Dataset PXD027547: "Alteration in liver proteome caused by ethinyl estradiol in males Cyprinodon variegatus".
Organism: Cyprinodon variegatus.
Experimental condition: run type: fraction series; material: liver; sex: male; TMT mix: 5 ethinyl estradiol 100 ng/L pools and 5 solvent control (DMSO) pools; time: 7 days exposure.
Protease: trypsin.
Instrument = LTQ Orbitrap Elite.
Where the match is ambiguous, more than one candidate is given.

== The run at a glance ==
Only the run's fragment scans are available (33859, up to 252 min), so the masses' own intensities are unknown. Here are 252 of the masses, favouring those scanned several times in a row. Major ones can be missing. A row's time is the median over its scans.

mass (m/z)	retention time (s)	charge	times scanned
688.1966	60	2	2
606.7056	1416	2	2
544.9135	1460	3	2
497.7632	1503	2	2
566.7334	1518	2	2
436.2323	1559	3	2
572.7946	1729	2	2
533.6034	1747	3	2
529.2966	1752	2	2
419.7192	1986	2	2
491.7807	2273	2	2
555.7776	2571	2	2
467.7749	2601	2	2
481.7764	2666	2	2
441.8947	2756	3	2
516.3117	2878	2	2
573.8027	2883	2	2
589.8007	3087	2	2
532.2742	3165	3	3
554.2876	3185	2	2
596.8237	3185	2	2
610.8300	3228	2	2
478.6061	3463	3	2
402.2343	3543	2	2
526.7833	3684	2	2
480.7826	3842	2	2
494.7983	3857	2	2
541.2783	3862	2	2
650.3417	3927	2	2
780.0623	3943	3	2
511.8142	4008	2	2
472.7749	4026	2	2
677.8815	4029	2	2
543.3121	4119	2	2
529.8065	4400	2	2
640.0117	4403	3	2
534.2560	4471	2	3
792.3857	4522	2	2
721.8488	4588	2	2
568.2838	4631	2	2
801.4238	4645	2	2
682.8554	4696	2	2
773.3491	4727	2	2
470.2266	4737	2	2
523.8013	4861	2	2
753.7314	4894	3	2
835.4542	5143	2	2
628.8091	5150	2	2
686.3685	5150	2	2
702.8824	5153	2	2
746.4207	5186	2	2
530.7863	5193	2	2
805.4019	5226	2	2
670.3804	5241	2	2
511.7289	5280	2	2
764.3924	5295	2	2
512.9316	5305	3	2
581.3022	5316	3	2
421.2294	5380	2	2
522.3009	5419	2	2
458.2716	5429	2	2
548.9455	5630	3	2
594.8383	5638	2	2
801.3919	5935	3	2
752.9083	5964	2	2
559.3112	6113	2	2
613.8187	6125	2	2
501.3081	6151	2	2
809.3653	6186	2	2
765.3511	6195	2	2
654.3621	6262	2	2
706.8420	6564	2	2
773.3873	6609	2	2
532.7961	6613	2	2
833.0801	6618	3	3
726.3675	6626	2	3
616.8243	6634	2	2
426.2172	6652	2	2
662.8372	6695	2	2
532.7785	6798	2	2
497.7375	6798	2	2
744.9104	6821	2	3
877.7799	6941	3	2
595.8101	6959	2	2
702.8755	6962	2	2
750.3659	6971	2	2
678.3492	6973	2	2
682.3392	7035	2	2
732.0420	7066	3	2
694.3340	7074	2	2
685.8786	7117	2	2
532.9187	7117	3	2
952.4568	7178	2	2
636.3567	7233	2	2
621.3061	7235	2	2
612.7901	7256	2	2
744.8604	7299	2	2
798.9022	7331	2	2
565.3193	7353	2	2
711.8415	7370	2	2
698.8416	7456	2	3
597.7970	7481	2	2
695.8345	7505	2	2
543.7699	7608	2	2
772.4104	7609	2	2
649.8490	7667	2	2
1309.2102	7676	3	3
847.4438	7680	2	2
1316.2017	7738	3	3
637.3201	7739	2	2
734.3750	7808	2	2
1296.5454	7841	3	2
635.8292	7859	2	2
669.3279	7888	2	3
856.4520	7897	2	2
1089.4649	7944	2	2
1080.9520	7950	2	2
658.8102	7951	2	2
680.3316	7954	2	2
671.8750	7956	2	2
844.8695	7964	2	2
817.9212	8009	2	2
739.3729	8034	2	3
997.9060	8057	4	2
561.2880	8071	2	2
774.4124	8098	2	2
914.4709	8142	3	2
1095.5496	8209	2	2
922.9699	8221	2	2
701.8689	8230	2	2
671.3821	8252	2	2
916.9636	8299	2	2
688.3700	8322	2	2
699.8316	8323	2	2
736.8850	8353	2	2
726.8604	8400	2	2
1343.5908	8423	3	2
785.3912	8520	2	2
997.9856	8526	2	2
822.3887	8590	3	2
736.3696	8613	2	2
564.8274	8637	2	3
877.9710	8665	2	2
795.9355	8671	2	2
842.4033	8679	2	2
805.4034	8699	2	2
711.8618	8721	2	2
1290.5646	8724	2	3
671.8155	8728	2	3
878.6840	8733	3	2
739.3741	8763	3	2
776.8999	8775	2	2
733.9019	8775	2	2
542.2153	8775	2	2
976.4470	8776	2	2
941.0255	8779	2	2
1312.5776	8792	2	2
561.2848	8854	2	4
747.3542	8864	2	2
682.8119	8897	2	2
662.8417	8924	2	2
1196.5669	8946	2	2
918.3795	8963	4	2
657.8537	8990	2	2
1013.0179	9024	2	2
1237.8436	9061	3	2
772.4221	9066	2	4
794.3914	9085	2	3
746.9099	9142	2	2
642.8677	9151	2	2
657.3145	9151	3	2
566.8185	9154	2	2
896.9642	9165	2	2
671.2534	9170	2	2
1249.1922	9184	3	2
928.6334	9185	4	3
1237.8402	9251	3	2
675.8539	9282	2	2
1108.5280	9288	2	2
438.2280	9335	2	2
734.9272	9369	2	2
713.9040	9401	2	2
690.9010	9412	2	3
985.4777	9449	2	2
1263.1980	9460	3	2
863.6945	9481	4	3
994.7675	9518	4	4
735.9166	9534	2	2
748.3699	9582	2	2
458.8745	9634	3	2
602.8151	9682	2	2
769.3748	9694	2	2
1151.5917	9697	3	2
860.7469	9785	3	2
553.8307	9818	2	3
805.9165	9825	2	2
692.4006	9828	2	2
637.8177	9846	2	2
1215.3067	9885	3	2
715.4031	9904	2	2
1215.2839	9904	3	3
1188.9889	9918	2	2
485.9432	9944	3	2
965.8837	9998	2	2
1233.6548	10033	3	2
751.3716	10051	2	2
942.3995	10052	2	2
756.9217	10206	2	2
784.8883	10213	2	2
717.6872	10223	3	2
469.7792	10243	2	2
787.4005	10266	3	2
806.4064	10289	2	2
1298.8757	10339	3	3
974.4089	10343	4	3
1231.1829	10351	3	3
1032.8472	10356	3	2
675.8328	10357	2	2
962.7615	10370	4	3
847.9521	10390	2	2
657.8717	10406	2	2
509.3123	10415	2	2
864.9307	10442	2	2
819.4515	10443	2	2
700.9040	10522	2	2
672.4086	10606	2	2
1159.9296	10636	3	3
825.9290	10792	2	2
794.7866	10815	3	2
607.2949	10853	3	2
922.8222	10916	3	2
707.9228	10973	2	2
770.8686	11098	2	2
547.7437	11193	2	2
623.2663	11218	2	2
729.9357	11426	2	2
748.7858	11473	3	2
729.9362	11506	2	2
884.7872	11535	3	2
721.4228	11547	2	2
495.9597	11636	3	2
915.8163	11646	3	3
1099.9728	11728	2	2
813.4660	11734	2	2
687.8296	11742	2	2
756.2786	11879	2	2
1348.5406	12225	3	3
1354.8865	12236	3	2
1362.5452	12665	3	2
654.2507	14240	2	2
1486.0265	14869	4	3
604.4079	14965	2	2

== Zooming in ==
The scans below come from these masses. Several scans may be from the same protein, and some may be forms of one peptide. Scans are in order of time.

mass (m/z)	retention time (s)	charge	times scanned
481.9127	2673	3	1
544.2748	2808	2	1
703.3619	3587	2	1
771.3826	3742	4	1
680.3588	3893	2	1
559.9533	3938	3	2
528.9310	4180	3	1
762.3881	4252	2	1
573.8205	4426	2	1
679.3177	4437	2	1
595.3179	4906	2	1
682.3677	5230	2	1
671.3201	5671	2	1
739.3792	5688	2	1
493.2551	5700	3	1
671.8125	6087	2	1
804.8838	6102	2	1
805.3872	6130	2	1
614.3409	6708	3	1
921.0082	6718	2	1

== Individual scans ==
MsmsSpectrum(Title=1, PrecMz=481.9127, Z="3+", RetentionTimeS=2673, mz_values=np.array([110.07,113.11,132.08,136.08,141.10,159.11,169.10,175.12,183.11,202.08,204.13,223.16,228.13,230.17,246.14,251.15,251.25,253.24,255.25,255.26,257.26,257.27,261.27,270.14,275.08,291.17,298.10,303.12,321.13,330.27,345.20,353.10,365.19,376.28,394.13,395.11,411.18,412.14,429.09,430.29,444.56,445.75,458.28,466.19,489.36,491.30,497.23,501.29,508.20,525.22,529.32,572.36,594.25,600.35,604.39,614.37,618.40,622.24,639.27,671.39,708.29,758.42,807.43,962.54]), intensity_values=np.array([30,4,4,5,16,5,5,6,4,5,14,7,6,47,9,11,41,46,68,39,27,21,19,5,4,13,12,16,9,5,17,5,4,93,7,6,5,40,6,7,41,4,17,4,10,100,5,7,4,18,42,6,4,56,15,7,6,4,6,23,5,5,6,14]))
Assigned peaks:
- 376.28: y1 +K(+229.16)
- 491.30: y2 +D
- 604.39: y3 +I
- 275.08: b2 +NC(+57.02)
- 412.14: b3 +H
- 525.22: b4 +L
- 639.27: b5 +N
- 394.13: b3-H2O
- 395.11: b3-NH3
- 508.20: b4-NH3
- 622.24: b5-NH3
- 708.29: b6-H2O
- 497.23: a4
- 365.19: int(HLN)
- 411.18: int(C(+57.02)HL)
- 110.07: immonium H
- 230.17: intact tag
Best candidate: NC(+57.02)HLNSNIDK(+229.16)
Match confidence: high, 99%
Next best: none
Source protein: isopentenyl-diphosphate Delta-isomerase (A0A3Q2DI79)

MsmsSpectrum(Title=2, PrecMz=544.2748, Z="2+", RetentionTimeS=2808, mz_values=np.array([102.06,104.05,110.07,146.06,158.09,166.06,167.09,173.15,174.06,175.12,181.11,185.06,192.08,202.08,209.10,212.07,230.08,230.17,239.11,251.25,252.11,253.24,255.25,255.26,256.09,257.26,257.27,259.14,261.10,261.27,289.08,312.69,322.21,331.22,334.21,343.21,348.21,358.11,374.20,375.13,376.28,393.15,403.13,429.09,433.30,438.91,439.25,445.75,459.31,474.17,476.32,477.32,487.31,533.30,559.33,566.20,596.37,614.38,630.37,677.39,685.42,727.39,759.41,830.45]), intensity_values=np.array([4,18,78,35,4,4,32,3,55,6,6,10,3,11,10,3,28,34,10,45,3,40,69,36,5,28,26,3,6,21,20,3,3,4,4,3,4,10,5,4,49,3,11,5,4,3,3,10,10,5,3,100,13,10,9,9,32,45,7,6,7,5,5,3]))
Assigned peaks:
- 376.28: y1 +K(+229.16)
- 477.32: y2 +T
- 614.38: y3 +H
- 685.42: y4 +A
- 343.21: y4++
- 174.06: b1 +(+42.01)-M
- 289.08: b2 +D
- 403.13: b3 +N
- 474.17: b4 +A
- 459.31: y2-H2O
- 596.37: y3-H2O
- 334.21: y4-H2O++
- 146.06: a1
- 375.13: a3
- 181.11: int(AH-CO)
- 202.08: int(DN-CO)
- 209.10: int(AH)
- 230.08: int(DN)
- 239.11: int(HT)
- 104.05: immonium M
- 110.07: immonium H
- 230.17: intact tag
Best candidate: (+42.01)-MDNAHTK(+229.16)
Match confidence: high, 99%
Next best: none
Source protein: Calcium-transporting ATPase (A0A3Q2G8D6)

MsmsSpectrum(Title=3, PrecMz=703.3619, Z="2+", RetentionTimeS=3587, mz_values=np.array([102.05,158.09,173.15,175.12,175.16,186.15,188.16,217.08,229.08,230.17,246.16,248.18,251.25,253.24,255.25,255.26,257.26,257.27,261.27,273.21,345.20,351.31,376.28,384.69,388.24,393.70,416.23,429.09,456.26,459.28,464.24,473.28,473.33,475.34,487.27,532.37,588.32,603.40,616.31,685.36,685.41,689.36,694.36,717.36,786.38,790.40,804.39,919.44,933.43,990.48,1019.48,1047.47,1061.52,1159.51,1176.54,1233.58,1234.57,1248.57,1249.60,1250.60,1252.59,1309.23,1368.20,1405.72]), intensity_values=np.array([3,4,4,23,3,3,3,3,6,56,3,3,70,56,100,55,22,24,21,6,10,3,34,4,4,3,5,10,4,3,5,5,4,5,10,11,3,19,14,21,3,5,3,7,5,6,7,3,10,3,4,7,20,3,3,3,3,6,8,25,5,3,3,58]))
Assigned peaks:
- 175.12: y1 +R
- 246.16: y2 +A
- 473.28: y4 +NL
- 689.36: y6 +SE
- 790.40: y7 +T
- 919.44: y8 +E
- 990.48: y9 +A
- 1061.52: y10 +A
- 345.20: b1 +(+229.16)-D
- 416.23: b2 +A
- 487.27: b3 +A
- 616.31: b4 +E
- 717.36: b5 +T
- 804.39: b6 +S
- 933.43: b7 +E
- 1047.47: b8 +N
- 158.09: y1-NH3
- 456.26: y4-NH3
- 786.38: b6-H2O
- 388.24: a2
- 459.28: a3
- 588.32: a4
- 1019.48: a8
- 694.36: p-H2O++
- 1405.72: p
- 102.05: immonium E
- 230.17: intact tag
Best candidate: (+229.16)-DAAETSENLAR
Match confidence: high, 99%
Next best: none
Source protein: Ubiquinol-cytochrome-c reductase complex assembly factor 3 (A0A3Q2DGX2)

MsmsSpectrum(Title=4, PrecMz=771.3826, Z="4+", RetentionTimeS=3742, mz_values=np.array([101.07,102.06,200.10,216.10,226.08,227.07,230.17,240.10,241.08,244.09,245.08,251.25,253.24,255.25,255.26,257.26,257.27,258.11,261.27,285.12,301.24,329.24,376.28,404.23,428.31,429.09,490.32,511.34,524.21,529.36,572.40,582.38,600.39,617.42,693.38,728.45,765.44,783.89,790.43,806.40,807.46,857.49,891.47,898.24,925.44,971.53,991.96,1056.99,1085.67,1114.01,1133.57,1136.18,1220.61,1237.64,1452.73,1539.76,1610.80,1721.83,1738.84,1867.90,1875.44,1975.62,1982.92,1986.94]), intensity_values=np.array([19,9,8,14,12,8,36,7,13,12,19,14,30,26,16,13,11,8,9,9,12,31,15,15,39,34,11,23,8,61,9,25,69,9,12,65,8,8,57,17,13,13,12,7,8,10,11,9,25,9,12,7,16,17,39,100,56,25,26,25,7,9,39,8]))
Assigned peaks:
- 807.46: y7
- 404.23: y7++
- 1237.64: y12
- 1452.73: y14 +SQ
- 1539.76: y15 +S
- 1610.80: y16 +A
- 1738.84: y17 +Q
- 1867.90: y18 +E
- 1982.92: y19 +D
- 991.96: y19++
- 329.24: b1 +(+229.16)-V
- 428.31: b2 +V
- 529.36: b3 +T
- 600.39: b4 +A
- 728.45: b5 +Q
- 857.49: b6 +E
- 971.53: b7 +N
- 693.38: y6-NH3
- 790.43: y7-NH3
- 891.47: y8-NH3
- 1133.57: y11-NH3
- 1220.61: y12-NH3
- 1721.83: y17-NH3
- 925.44: y18-H2O++
- 511.34: b3-H2O
- 582.38: b4-H2O
- 301.24: a1
- 572.40: a4
- 200.10: int(AQ)
- 216.10: int(SQ)
- 226.08: int(EN-H2O)
- 227.07: int(ED-H2O)
- 240.10: int(QE-H2O)
- 244.09: int(EN)
- 245.08: int(ED)
- 258.11: int(QE)
- 101.07: immonium Q
- 102.06: immonium E
- 230.17: intact tag
Best candidate: (+229.16)-VVTAQENEDEQASSQSGGQTPGPQRPR
Match confidence: high, 99%
Next best: none
Source protein: WD repeat-containing protein 44 (A0A3Q2CWM7)

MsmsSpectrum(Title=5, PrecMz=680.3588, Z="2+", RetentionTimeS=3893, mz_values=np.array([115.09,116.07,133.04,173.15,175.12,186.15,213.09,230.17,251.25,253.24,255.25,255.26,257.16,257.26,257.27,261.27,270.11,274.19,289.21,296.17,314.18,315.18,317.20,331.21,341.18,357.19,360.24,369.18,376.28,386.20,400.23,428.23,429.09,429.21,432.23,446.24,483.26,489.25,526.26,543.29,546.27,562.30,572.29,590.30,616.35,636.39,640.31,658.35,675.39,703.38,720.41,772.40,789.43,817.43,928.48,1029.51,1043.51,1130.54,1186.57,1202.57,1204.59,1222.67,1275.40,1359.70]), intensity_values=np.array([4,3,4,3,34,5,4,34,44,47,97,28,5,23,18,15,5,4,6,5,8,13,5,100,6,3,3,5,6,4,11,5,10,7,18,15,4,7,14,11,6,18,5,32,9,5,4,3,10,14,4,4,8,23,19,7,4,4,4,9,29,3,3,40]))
Assigned peaks:
- 175.12: y1 +R
- 274.19: y2 +V
- 331.21: y3 +G
- 446.24: y4 +N(+0.98)
- 543.29: y5 +P
- 928.48: y9
- 1043.51: y10 +D
- 317.20: b1 +(+229.16)-S
- 432.23: b2 +D
- 489.25: b3 +G
- 590.30: b4 +T
- 703.38: b5 +L
- 817.43: b6 +N
- 1029.51: b8 +PN(+0.98)
- 257.16: y2-NH3
- 314.18: y3-NH3
- 428.23: y4-H2O
- 429.21: y4-NH3
- 526.26: y5-NH3
- 640.31: y6-NH3
- 572.29: b4-H2O
- 289.21: a1
- 562.30: a4
- 675.39: a5
- 789.43: a6
- 1359.70: p
- 270.11: int(PN(+0.98)G)
- 369.18: int(PN(+0.98)GV)
- 386.20: int(GTLN)
- 230.17: intact tag
Best candidate: (+229.16)-SDGTLNPN(+0.98)GVR
Match confidence: high, 99%
Next best: none
Source protein: Acetoacetyl-CoA synthetase (A0A3Q2CVV0)

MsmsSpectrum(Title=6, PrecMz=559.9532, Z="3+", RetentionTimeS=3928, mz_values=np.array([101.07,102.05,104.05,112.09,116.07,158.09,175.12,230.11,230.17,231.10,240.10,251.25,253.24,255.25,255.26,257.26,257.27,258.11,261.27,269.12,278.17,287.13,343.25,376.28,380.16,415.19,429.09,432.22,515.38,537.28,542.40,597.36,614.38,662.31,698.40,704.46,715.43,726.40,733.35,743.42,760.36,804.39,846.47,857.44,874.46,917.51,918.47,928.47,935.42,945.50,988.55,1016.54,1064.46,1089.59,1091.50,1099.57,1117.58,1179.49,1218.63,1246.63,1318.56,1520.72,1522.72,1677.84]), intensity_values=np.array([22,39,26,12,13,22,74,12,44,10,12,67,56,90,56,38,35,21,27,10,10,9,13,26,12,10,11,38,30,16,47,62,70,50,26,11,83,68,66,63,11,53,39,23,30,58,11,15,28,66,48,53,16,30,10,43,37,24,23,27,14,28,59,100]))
Assigned peaks:
- 175.12: y1 +R
- 432.22: y3 +QE
- 662.31: y5 +TE
- 733.35: y6 +A
- 804.39: y7 +A
- 935.42: y8 +M
- 1064.46: y9 +E
- 1179.49: y10 +D
- 343.25: b1 +(+229.16)-I
- 614.38: b3 +RD
- 743.42: b4 +E
- 874.46: b5 +M
- 945.50: b6 +A
- 1016.54: b7 +A
- 1117.58: b8 +T
- 1246.63: b9 +E
- 158.09: y1-NH3
- 287.13: y2-NH3
- 415.19: y3-NH3
- 1318.56: y11-NH3
- 597.36: b3-NH3
- 726.40: b4-NH3
- 857.44: b5-NH3
- 928.47: b6-NH3
- 1099.57: b8-H2O
- 715.43: a4
- 846.47: a5
- 917.51: a6
- 988.55: a7
- 1089.59: a8
- 1218.63: a9
- 1677.84: p
- 230.11: int(EQ-CO)
- 231.10: int(TE)
- 240.10: int(EQ-H2O)
- 258.11: int(EQ)
- 101.07: immonium Q
- 102.05: immonium E
- 104.05: immonium M
- 112.09: immonium R-NH3
- 230.17: intact tag
Best candidate: (+229.16)-IRDEMAATEQER
Match confidence: high, 99%
Next best: none
Source protein: Calcium-transporting ATPase (A0A3Q2G8D6)

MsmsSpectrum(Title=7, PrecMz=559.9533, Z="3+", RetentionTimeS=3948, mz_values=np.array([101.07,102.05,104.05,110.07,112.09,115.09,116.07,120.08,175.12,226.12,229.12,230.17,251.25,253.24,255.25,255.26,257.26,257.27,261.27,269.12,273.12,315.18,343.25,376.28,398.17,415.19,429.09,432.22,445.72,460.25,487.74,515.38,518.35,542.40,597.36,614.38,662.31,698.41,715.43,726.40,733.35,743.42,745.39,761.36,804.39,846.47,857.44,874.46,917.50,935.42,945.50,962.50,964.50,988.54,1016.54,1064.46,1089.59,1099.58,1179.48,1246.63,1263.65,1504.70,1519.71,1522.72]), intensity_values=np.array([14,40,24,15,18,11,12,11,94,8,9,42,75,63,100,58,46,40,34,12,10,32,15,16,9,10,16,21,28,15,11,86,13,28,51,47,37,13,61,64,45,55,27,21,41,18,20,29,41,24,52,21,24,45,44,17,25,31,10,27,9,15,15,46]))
The same precursor as scan 6 and at about the same time. Recurring here: scan 6's y1, y3, y5, y6, y7, y8, y9 and y10.
Assigned peaks:
- 175.12: y1 +R
- 432.22: y3 +QE
- 662.31: y5 +TE
- 733.35: y6 +A
- 804.39: y7 +A
- 935.42: y8 +M
- 1064.46: y9 +E
- 1179.48: y10 +D
- 343.25: b1 +(+229.16)-I
- 614.38: b3 +RD
- 743.42: b4 +E
- 874.46: b5 +M
- 945.50: b6 +A
- 1016.54: b7 +A
- 1246.63: b9 +TE
- 415.19: y3-NH3
- 597.36: b3-NH3
- 726.40: b4-NH3
- 857.44: b5-NH3
- 1099.58: b8-H2O
- 715.43: a4
- 846.47: a5
- 988.54: a7
- 101.07: immonium Q
- 102.05: immonium E
- 104.05: immonium M
- 112.09: immonium R-NH3
- 230.17: intact tag
Best candidate: (+229.16)-IRDEMAATEQER
Match confidence: high, 99%
Next best: none
Source protein: Calcium-transporting ATPase (A0A3Q2G8D6)

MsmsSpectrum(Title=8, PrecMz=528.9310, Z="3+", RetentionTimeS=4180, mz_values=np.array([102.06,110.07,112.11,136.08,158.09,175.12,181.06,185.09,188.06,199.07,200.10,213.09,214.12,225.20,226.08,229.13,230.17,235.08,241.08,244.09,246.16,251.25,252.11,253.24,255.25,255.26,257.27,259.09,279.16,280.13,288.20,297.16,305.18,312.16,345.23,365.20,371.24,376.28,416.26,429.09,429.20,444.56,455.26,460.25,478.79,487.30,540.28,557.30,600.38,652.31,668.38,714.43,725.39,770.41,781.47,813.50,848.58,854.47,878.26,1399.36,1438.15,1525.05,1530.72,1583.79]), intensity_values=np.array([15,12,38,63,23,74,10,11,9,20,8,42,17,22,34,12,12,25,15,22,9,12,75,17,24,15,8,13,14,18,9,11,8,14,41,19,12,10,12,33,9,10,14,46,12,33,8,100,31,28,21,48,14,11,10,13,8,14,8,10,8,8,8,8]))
Assigned peaks:
- 175.12: y1 +R
- 246.16: y2 +A
- 345.23: y3 +V
- 460.25: y4 +D
- 557.30: y5 +P
- 279.16: y5++
- 770.41: y8 +GGV
- 252.11: b2 +NH
- 365.20: b3 +L
- 652.31: b6 +TGE
- 158.09: y1-NH3
- 229.13: y2-NH3
- 540.28: y5-NH3
- 235.08: b2-NH3
- 185.09: int(PD-CO)
- 213.09: int(PD)
- 214.12: int(GGV)
- 312.16: int(VPD)
- 102.06: immonium E
- 110.07: immonium H
- 136.08: immonium Y
Best candidate: NHLTGEYGGVPDVAR
Match confidence: high, 99%
Next best: none
Source protein: Aconitase 2, mitochondrial (A0A3Q2FJS2)

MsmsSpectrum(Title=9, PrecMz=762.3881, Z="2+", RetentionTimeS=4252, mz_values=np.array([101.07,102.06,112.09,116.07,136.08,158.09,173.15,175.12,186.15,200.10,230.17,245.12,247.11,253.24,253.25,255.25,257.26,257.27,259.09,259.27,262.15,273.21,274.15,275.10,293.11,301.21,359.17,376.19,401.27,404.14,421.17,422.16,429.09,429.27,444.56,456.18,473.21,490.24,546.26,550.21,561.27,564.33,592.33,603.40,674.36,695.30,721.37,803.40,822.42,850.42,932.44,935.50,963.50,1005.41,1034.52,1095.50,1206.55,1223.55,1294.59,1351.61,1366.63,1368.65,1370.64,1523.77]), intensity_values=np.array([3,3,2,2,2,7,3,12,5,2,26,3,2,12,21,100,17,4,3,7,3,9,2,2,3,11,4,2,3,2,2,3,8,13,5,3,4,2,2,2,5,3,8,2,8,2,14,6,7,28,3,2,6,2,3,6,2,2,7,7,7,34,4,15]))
Assigned peaks:
- 175.12: y1 +R
- 262.15: y2 +S
- 376.19: y3 +N
- 490.24: y4 +N
- 561.27: y5 +A
- 674.36: y6 +I
- 803.40: y7 +E
- 932.44: y8 +E
- 1095.50: y9 +Y
- 301.21: b1 +(+229.16)-A
- 429.27: b2 +Q
- 592.33: b3 +Y
- 721.37: b4 +E
- 850.42: b5 +E
- 963.50: b6 +I
- 158.09: y1-NH3
- 245.12: y2-NH3
- 359.17: y3-NH3
- 473.21: y4-NH3
- 1206.55: y10-NH3
- 273.21: a1
- 401.27: a2
- 564.33: a3
- 822.42: a5
- 935.50: a6
- 1523.77: p
- 404.14: int(YEE-H2O)
- 421.17: int(QYE)
- 422.16: int(YEE)
- 550.21: int(QYEE)
- 101.07: immonium Q
- 102.06: immonium E
- 112.09: immonium R-NH3
- 136.08: immonium Y
- 230.17: intact tag
Best candidate: (+229.16)-AQYEEIANNSR
Match confidence: high, 99%
Next best: none
Source protein: Keratin 5 (A0A3Q2DBD7) (or a close relative)

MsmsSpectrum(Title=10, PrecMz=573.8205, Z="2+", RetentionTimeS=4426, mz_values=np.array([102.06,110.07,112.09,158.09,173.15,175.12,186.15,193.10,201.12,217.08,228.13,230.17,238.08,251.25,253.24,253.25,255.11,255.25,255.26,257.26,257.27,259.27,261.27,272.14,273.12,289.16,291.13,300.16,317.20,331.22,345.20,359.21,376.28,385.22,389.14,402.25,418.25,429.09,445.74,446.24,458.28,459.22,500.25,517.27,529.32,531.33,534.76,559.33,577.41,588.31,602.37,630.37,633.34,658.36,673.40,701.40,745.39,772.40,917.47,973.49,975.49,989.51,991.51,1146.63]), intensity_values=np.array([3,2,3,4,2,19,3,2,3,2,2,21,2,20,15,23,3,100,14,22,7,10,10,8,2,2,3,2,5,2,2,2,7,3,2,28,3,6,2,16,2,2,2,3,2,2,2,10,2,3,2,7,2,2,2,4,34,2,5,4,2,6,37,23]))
Assigned peaks:
- 175.12: y1 +R
- 289.16: y2 +N
- 402.25: y3 +L
- 517.27: y4 +D
- 588.31: y5 +A
- 701.40: y6 +I
- 317.20: b1 +(+229.16)-S
- 446.24: b2 +E
- 559.33: b3 +I
- 630.37: b4 +A
- 745.39: b5 +D
- 158.09: y1-NH3
- 272.14: y2-NH3
- 385.22: y3-NH3
- 500.25: y4-NH3
- 418.25: a2
- 531.33: a3
- 602.37: a4
- 1146.63: p
- 300.16: int(IAD)
- 102.06: immonium E
- 112.09: immonium R-NH3
- 230.17: intact tag
Best candidate: (+229.16)-SEIADLNR
Match confidence: high, 99%
Next best: none
Source protein: Keratin 5 (A0A3Q2DBD7) (or a close relative)

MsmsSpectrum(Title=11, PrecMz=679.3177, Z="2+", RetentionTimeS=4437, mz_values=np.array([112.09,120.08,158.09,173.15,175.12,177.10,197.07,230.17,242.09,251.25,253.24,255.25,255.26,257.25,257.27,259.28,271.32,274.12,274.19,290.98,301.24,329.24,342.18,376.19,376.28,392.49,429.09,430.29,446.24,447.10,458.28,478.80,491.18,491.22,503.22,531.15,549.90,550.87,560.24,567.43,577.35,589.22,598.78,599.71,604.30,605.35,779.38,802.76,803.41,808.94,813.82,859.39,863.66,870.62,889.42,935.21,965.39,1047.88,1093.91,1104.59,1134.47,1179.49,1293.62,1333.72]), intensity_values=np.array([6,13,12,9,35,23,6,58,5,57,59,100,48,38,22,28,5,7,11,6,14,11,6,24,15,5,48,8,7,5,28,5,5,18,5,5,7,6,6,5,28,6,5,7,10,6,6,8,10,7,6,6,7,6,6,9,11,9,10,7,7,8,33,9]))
Assigned peaks:
- 175.12: y1 +R
- 376.19: y3 +SN
- 491.22: y4 +D
- 329.24: b1 +(+229.16)-V
- 458.28: b2 +E
- 605.35: b3 +F
- 158.09: y1-NH3
- 589.22: y5-NH3
- 965.39: y8-CH4SO
- 301.24: a1
- 430.29: a2
- 577.35: a3
- 112.09: immonium R-NH3
- 120.08: immonium F
- 230.17: intact tag
Best candidate: (+229.16)-VEFM(+15.99)DDSNR
Match confidence: high, 99%
Next best: none
Source protein: Small ribosomal subunit protein eS28 (A0A3Q2CXK5)

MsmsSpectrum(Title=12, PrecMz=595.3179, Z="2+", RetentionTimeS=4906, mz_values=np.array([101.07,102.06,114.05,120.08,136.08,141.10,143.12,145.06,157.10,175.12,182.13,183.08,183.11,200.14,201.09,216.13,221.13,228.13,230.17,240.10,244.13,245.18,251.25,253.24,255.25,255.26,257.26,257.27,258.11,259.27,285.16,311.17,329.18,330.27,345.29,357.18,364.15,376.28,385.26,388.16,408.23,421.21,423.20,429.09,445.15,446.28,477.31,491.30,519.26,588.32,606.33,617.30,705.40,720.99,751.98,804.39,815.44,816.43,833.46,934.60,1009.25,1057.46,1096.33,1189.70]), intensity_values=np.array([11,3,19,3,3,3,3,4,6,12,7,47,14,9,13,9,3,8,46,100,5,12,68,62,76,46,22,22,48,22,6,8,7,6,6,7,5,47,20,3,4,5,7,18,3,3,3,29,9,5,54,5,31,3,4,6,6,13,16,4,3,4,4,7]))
Assigned peaks:
- 376.28: y1 +K(+229.16)
- 491.30: y2 +D
- 606.33: y3 +D
- 705.40: y4 +V
- 833.46: y5 +Q
- 114.05: b1 +(+42.01)-A
- 201.09: b2 +S
- 258.11: b3 +G
- 357.18: b4 +V
- 588.32: y3-H2O
- 815.44: y5-H2O
- 816.43: y5-NH3
- 408.23: y5-H2O++
- 183.08: b2-H2O
- 240.10: b3-H2O
- 329.18: a4
- 145.06: int(SG)
- 157.10: int(GV)
- 200.14: int(VQ-CO)
- 228.13: int(VQ)
- 244.13: int(SGV)
- 285.16: int(GVQ)
- 101.07: immonium Q
- 230.17: intact tag
Best candidate: (+42.01)-ASGVQVDDK(+229.16)
Match confidence: high, 99%
Next best: none
Source protein: Cofilin-2-like (A0A3Q2D7M3)

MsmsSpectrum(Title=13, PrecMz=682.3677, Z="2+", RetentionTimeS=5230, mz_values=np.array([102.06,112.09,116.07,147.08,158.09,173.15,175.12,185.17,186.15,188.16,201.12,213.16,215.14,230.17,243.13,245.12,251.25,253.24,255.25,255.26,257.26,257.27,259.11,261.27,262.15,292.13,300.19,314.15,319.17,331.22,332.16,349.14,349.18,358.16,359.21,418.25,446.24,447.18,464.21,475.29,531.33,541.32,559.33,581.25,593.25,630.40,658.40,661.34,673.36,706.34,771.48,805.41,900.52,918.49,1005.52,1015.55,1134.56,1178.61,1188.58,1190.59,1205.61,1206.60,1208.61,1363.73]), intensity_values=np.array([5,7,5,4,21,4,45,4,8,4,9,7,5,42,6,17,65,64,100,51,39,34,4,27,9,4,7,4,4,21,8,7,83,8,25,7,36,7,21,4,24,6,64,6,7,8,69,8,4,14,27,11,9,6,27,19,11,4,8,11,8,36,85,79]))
Assigned peaks:
- 175.12: y1 +R
- 262.15: y2 +S
- 349.18: y3 +S
- 464.21: y4 +D
- 593.25: y5 +E
- 706.34: y6 +L
- 805.41: y7 +V
- 918.49: y8 +L
- 1005.52: y9 +S
- 359.21: b1 +(+229.16)-E
- 446.24: b2 +S
- 559.33: b3 +L
- 658.40: b4 +V
- 771.48: b5 +L
- 900.52: b6 +E
- 1015.55: b7 +D
- 158.09: y1-NH3
- 245.12: y2-NH3
- 332.16: y3-NH3
- 447.18: y4-NH3
- 541.32: b3-H2O
- 331.22: a1
- 418.25: a2
- 531.33: a3
- 630.40: a4
- 673.36: p-H2O++
- 1363.73: p
- 185.17: int(LV-CO)
- 201.12: int(SL)
- 213.16: int(LV)
- 215.14: int(LE-CO)
- 243.13: int(LE)
- 300.19: int(SLV)
- 358.16: int(LED)
- 102.06: immonium E
- 112.09: immonium R-NH3
- 230.17: intact tag
Best candidate: (+229.16)-ESLVLEDSSR
Match confidence: high, 99%
Next best: none
Source protein: Calcium-transporting ATPase (A0A3Q2G8D6)

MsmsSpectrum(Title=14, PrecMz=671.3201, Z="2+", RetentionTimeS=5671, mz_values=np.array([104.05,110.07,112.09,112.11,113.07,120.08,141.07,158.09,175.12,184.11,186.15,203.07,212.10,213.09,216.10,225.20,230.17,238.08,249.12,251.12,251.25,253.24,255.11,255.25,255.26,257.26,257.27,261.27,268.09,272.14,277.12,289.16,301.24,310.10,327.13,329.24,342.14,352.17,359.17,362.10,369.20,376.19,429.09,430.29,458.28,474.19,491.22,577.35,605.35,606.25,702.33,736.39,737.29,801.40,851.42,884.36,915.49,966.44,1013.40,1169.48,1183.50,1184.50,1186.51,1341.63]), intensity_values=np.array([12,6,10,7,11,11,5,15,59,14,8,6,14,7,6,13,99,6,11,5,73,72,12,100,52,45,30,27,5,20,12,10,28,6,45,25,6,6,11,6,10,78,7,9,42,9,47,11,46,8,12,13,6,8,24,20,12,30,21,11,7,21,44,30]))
Against scan 11, the neutral mass is about 16.00 Da lighter. Shared peaks include scan 11's b1, b2, b3, y1, y3 and y4.
Assigned peaks:
- 175.12: y1 +R
- 289.16: y2 +N
- 376.19: y3 +S
- 491.22: y4 +D
- 606.25: y5 +D
- 737.29: y6 +M
- 884.36: y7 +F
- 1013.40: y8 +E
- 329.24: b1 +(+229.16)-V
- 458.28: b2 +E
- 605.35: b3 +F
- 736.39: b4 +M
- 851.42: b5 +D
- 966.44: b6 +D
- 158.09: y1-NH3
- 272.14: y2-NH3
- 359.17: y3-NH3
- 474.19: y4-NH3
- 301.24: a1
- 430.29: a2
- 577.35: a3
- 1341.63: p
- 362.10: int(MDD)
- 104.05: immonium M
- 112.09: immonium R-NH3
- 120.08: immonium F
- 230.17: intact tag
Best candidate: (+229.16)-VEFMDDSNR
Match confidence: high, 99%
Next best: none
Source protein: Small ribosomal subunit protein eS28 (A0A3Q2CXK5)

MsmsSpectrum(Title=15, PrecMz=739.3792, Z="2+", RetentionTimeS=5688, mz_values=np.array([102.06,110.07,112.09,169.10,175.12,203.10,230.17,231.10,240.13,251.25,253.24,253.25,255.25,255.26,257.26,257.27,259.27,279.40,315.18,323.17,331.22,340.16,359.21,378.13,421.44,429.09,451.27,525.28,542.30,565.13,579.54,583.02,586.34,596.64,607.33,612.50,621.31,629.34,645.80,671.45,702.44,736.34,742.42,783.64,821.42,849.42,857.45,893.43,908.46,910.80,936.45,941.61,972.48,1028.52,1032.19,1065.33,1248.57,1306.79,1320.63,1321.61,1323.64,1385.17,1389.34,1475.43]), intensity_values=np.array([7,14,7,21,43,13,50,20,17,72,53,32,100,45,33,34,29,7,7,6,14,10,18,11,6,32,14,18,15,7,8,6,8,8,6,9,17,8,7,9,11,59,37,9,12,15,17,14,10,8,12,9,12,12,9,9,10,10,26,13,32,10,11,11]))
Assigned peaks:
- 175.12: y1 +R
- 542.30: y5
- 629.34: y6 +S
- 742.42: y7 +L
- 857.45: y8 +D
- 972.48: y9 +D
- 359.21: b1 +(+229.16)-E
- 621.31: b3 +FD
- 736.34: b4 +D
- 849.42: b5 +L
- 936.45: b6 +S
- 525.28: y5-NH3
- 331.22: a1
- 821.42: a5
- 908.46: a6
- 240.13: int(PAA)
- 378.13: int(FDD)
- 102.06: immonium E
- 112.09: immonium R-NH3
- 230.17: intact tag
Best candidate: (+229.16)-EFDDLSPAAQR
Match confidence: high, 99%
Next best: none
Source protein: Calcium-transporting ATPase (A0A3Q2G8D6)

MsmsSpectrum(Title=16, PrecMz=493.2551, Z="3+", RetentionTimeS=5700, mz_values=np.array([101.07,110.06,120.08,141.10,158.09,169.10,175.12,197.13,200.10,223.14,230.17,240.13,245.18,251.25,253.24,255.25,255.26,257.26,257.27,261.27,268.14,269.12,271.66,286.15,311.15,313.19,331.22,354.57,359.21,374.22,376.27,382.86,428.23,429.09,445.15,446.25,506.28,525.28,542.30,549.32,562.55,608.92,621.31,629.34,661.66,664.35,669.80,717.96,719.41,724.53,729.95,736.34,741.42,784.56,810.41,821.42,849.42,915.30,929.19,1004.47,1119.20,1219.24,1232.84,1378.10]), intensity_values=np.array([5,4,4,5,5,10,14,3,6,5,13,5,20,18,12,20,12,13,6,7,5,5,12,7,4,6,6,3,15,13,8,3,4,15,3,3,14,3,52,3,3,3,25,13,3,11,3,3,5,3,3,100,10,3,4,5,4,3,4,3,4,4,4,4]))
Same neutral mass as scan 15, in a different charge state and at about the same time. Recurring here: scan 15's b1, b3, b4, b5, y1, y5 and y6.
Assigned peaks:
- 175.12: y1 +R
- 374.22: y3 +AQ
- 542.30: y5 +PA
- 271.66: y5++
- 629.34: y6 +S
- 359.21: b1 +(+229.16)-E
- 506.28: b2 +F
- 621.31: b3 +D
- 736.34: b4 +D
- 849.42: b5 +L
- 158.09: y1-NH3
- 286.15: y2-NH3
- 428.23: y4-NH3
- 525.28: y5-NH3
- 331.22: a1
- 821.42: a5
- 141.10: int(PA-CO)
- 169.10: int(PA)
- 200.10: int(AQ)
- 240.13: int(PAA)
- 101.07: immonium Q
- 120.08: immonium F
- 230.17: intact tag
Best candidate: (+229.16)-EFDDLSPAAQR
Match confidence: high, 99%
Next best: none
Source protein: Calcium-transporting ATPase (A0A3Q2G8D6)

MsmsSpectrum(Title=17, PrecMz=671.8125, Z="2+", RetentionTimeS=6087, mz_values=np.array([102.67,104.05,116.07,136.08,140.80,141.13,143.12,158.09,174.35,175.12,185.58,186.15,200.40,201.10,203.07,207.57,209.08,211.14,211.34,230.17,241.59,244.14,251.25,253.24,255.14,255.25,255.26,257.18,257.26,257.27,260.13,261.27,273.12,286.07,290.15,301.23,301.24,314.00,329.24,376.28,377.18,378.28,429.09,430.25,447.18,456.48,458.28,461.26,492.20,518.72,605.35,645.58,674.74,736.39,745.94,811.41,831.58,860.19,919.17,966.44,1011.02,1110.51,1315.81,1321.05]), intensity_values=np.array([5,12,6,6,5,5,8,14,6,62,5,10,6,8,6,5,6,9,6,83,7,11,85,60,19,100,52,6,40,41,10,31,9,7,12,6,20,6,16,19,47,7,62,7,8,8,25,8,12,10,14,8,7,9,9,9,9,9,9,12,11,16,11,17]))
Compared with scan 14, this peptide measures about 0.98 Da heavier. Recurring here: scan 14's b1, b2, b3, b4, b6 and y1. Shifted by that mass: scan 14's y2 to 290.15, y3 to 377.18, y4 to 492.20.
Assigned peaks:
- 175.12: y1 +R
- 290.15: y2 +N(+0.98)
- 377.18: y3 +S
- 492.20: y4 +D
- 329.24: b1 +(+229.16)-V
- 458.28: b2 +E
- 605.35: b3 +F
- 736.39: b4 +M
- 966.44: b6 +DD
- 158.09: y1-NH3
- 273.12: y2-NH3
- 301.24: a1
- 104.05: immonium M
- 230.17: intact tag
Best candidate: (+229.16)-VEFMDDSN(+0.98)R
Match confidence: high, 99%
Next best: none
Source protein: Small ribosomal subunit protein eS28 (A0A3Q2CXK5)

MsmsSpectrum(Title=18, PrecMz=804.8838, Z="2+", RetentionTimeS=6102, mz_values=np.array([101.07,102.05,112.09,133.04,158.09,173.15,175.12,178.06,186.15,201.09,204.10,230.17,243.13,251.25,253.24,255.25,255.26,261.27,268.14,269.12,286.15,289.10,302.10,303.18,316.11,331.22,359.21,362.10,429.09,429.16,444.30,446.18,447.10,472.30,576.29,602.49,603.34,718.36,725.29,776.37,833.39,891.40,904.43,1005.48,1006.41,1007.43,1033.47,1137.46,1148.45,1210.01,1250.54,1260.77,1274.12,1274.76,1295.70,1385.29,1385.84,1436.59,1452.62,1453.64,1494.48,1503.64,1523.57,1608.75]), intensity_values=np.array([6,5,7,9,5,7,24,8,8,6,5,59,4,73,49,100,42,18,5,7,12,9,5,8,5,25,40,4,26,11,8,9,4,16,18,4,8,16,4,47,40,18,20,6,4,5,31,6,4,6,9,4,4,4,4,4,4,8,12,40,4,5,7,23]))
Assigned peaks:
- 175.12: y1 +R
- 303.18: y2 +Q
- 576.29: y4 +LC(+57.02)
- 776.37: y6 +AE
- 891.40: y7 +D
- 1137.46: y9 +MD
- 1250.54: y10 +L
- 359.21: b1 +(+229.16)-E
- 472.30: b2 +L
- 603.34: b3 +M
- 718.36: b4 +D
- 833.39: b5 +D
- 904.43: b6 +A
- 1033.47: b7 +E
- 158.09: y1-NH3
- 286.15: y2-NH3
- 446.18: y3-NH3
- 331.22: a1
- 444.30: a2
- 1005.48: a7
- 1608.75: p
- 302.10: int(DDA)
- 316.11: int(DAE)
- 362.10: int(MDD)
- 101.07: immonium Q
- 102.05: immonium E
- 112.09: immonium R-NH3
- 133.04: immonium C(cam)
- 230.17: intact tag
Best candidate: (+229.16)-ELMDDAELC(+57.02)QR
Match confidence: high, 99%
Next best: none
Source protein: Apple domain-containing protein (A0A3Q2D220)

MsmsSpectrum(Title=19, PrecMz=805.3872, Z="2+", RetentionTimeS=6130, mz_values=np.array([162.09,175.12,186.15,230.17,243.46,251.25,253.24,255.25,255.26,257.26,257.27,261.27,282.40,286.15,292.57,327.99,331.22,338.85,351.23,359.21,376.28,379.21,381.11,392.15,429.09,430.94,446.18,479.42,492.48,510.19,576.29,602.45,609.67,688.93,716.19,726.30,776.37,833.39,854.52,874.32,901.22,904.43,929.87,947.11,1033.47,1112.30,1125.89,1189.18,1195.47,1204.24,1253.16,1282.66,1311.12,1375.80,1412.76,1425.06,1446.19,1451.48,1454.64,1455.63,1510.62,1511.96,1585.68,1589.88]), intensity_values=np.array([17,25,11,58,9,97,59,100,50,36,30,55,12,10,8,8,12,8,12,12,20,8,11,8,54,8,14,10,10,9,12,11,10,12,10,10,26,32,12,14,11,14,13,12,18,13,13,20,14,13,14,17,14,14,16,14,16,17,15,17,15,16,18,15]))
Assigned peaks:
- 175.12: y1 +R
- 576.29: y4 +LC(+57.02)Q
- 776.37: y6 +AE
- 359.21: b1 +(+229.16)-E
- 833.39: b5
- 904.43: b6 +A
- 1033.47: b7 +E
- 286.15: y2-NH3
- 446.18: y3-NH3
- 331.22: a1
- 230.17: intact tag
Best candidate: (+229.16)-ELMDDAELC(+57.02)QR selected as M+1
Match confidence: low, 60%
Next best: none
Source protein: Apple domain-containing protein (A0A3Q2D220), if the peptide is right

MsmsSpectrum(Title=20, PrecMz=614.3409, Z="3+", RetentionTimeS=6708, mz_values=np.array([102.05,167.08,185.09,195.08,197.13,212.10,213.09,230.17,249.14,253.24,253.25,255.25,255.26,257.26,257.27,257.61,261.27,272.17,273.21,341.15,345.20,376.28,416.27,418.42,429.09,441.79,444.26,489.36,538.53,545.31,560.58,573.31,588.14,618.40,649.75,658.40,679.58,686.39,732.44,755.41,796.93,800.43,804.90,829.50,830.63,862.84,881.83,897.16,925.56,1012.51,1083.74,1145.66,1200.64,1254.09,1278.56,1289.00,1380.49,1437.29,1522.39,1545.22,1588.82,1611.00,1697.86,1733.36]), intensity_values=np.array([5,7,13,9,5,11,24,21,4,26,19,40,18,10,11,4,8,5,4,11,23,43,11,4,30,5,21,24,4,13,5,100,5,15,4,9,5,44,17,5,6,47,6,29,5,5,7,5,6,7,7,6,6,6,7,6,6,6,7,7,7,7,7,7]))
Assigned peaks:
- 376.28: y1 +K(+229.16)
- 489.36: y2 +I
- 618.40: y3 +E
- 732.44: y4 +N
- 829.50: y5 +P
- 345.20: b1 +(+229.16)-D
- 444.26: b2 +V
- 573.31: b3 +E
- 686.39: b4 +L
- 800.43: b5 +N
- 1012.51: b7 +PD
- 416.27: a2
- 545.31: a3
- 658.40: a4
- 185.09: int(PD-CO)
- 212.10: int(NP)
- 213.09: int(PD)
- 341.15: int(PNE)
- 102.05: immonium E
- 230.17: intact tag
Best candidate: (+229.16)-DVELNPDPNEIK(+229.16)
Match confidence: high, 99%
Next best: none
Source protein: isopentenyl-diphosphate Delta-isomerase (A0A3Q2DI79)

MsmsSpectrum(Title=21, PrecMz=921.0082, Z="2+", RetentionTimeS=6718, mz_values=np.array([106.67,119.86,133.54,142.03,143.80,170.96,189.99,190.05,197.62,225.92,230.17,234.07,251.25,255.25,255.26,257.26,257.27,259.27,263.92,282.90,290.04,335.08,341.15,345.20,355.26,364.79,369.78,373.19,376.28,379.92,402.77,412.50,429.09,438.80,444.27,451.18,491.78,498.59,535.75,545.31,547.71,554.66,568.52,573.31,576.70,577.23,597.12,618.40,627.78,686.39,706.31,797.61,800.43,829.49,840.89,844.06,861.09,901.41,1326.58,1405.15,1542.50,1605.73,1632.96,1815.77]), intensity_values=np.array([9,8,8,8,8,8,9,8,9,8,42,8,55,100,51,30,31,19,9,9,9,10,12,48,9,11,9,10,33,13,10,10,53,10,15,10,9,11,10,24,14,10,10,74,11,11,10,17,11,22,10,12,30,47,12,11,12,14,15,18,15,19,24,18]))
The same neutral mass as scan 20, at another charge and at about the same time. Recurring here: that scan's b1, b2, b3, b4, b5, y1, y3 and y5.
Assigned peaks:
- 376.28: y1 +K(+229.16)
- 618.40: y3 +EI
- 829.49: y5 +PN
- 345.20: b1 +(+229.16)-D
- 444.27: b2 +V
- 573.31: b3 +E
- 686.39: b4 +L
- 800.43: b5 +N
- 545.31: a3
- 341.15: int(PNE)
- 230.17: intact tag
Best candidate: (+229.16)-DVELNPDPNEIK(+229.16)
Match confidence: high, 99%
Next best: none
Source protein: isopentenyl-diphosphate Delta-isomerase (A0A3Q2DI79)

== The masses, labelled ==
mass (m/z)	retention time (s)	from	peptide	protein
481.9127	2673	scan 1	NC(+57.02)HLNSNIDK(+229.16)	isopentenyl-diphosphate Delta-isomerase (A0A3Q2DI79)
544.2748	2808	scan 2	(+42.01)-MDNAHTK(+229.16)	Calcium-transporting ATPase (A0A3Q2G8D6)
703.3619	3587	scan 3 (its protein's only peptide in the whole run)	(+229.16)-DAAETSENLAR	Ubiquinol-cytochrome-c reductase complex assembly factor 3 (A0A3Q2DGX2) (rests on one peptide)
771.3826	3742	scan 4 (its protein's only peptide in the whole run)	(+229.16)-VVTAQENEDEQASSQSGGQTPGPQRPR	WD repeat-containing protein 44 (A0A3Q2CWM7) (rests on one peptide)
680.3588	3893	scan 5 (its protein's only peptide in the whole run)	(+229.16)-SDGTLNPN(+0.98)GVR	Acetoacetyl-CoA synthetase (A0A3Q2CVV0) (rests on one peptide)
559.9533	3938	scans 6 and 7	(+229.16)-IRDEMAATEQER	Calcium-transporting ATPase (A0A3Q2G8D6)
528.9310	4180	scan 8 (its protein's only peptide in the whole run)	NHLTGEYGGVPDVAR	Aconitase 2, mitochondrial (A0A3Q2FJS2) (rests on one peptide)
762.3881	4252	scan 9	(+229.16)-AQYEEIANNSR	Keratin 5 (A0A3Q2DBD7) (or a close relative)
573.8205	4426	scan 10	(+229.16)-SEIADLNR	Keratin 5 (A0A3Q2DBD7) (or a close relative)
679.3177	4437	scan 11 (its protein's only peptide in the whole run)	(+229.16)-VEFM(+15.99)DDSNR	Small ribosomal subunit protein eS28 (A0A3Q2CXK5) (rests on one peptide)
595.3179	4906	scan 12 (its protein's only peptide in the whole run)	(+42.01)-ASGVQVDDK(+229.16)	Cofilin-2-like (A0A3Q2D7M3) (rests on one peptide)
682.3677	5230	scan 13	(+229.16)-ESLVLEDSSR	Calcium-transporting ATPase (A0A3Q2G8D6)
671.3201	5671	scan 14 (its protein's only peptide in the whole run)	(+229.16)-VEFMDDSNR	Small ribosomal subunit protein eS28 (A0A3Q2CXK5) (rests on one peptide)
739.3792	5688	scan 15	(+229.16)-EFDDLSPAAQR	Calcium-transporting ATPase (A0A3Q2G8D6)
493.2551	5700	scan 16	(+229.16)-EFDDLSPAAQR	Calcium-transporting ATPase (A0A3Q2G8D6)
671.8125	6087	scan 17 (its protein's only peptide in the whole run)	(+229.16)-VEFMDDSN(+0.98)R	Small ribosomal subunit protein eS28 (A0A3Q2CXK5) (rests on one peptide)
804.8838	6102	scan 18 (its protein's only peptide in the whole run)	(+229.16)-ELMDDAELC(+57.02)QR	Apple domain-containing protein (A0A3Q2D220) (rests on one peptide)
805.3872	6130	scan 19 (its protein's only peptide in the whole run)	(+229.16)-ELMDDAELC(+57.02)QR selected as M+1 (uncertain)	Apple domain-containing protein (A0A3Q2D220), if the peptide is right (rests on one peptide)
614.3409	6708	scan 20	(+229.16)-DVELNPDPNEIK(+229.16)	isopentenyl-diphosphate Delta-isomerase (A0A3Q2DI79)
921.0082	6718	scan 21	(+229.16)-DVELNPDPNEIK(+229.16)	isopentenyl-diphosphate Delta-isomerase (A0A3Q2DI79)

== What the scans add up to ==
- Scans 1, 20 and 21: 2 peptides of isopentenyl-diphosphate Delta-isomerase (A0A3Q2DI79). These scans cover residues 100-109 and 220-231 of its 289 residues.
- Scans 2, 6, 7, 13, 15 and 16: 4 peptides of Calcium-transporting ATPase (A0A3Q2G8D6). These scans cover residues 1-7, 236-247, 573-582 and 656-666 of its 1043 residues.
- Scans 9 and 10: 2 peptides of Keratin 5 (A0A3Q2DBD7). These scans cover residues 320-330 and 360-367 of its 535 residues.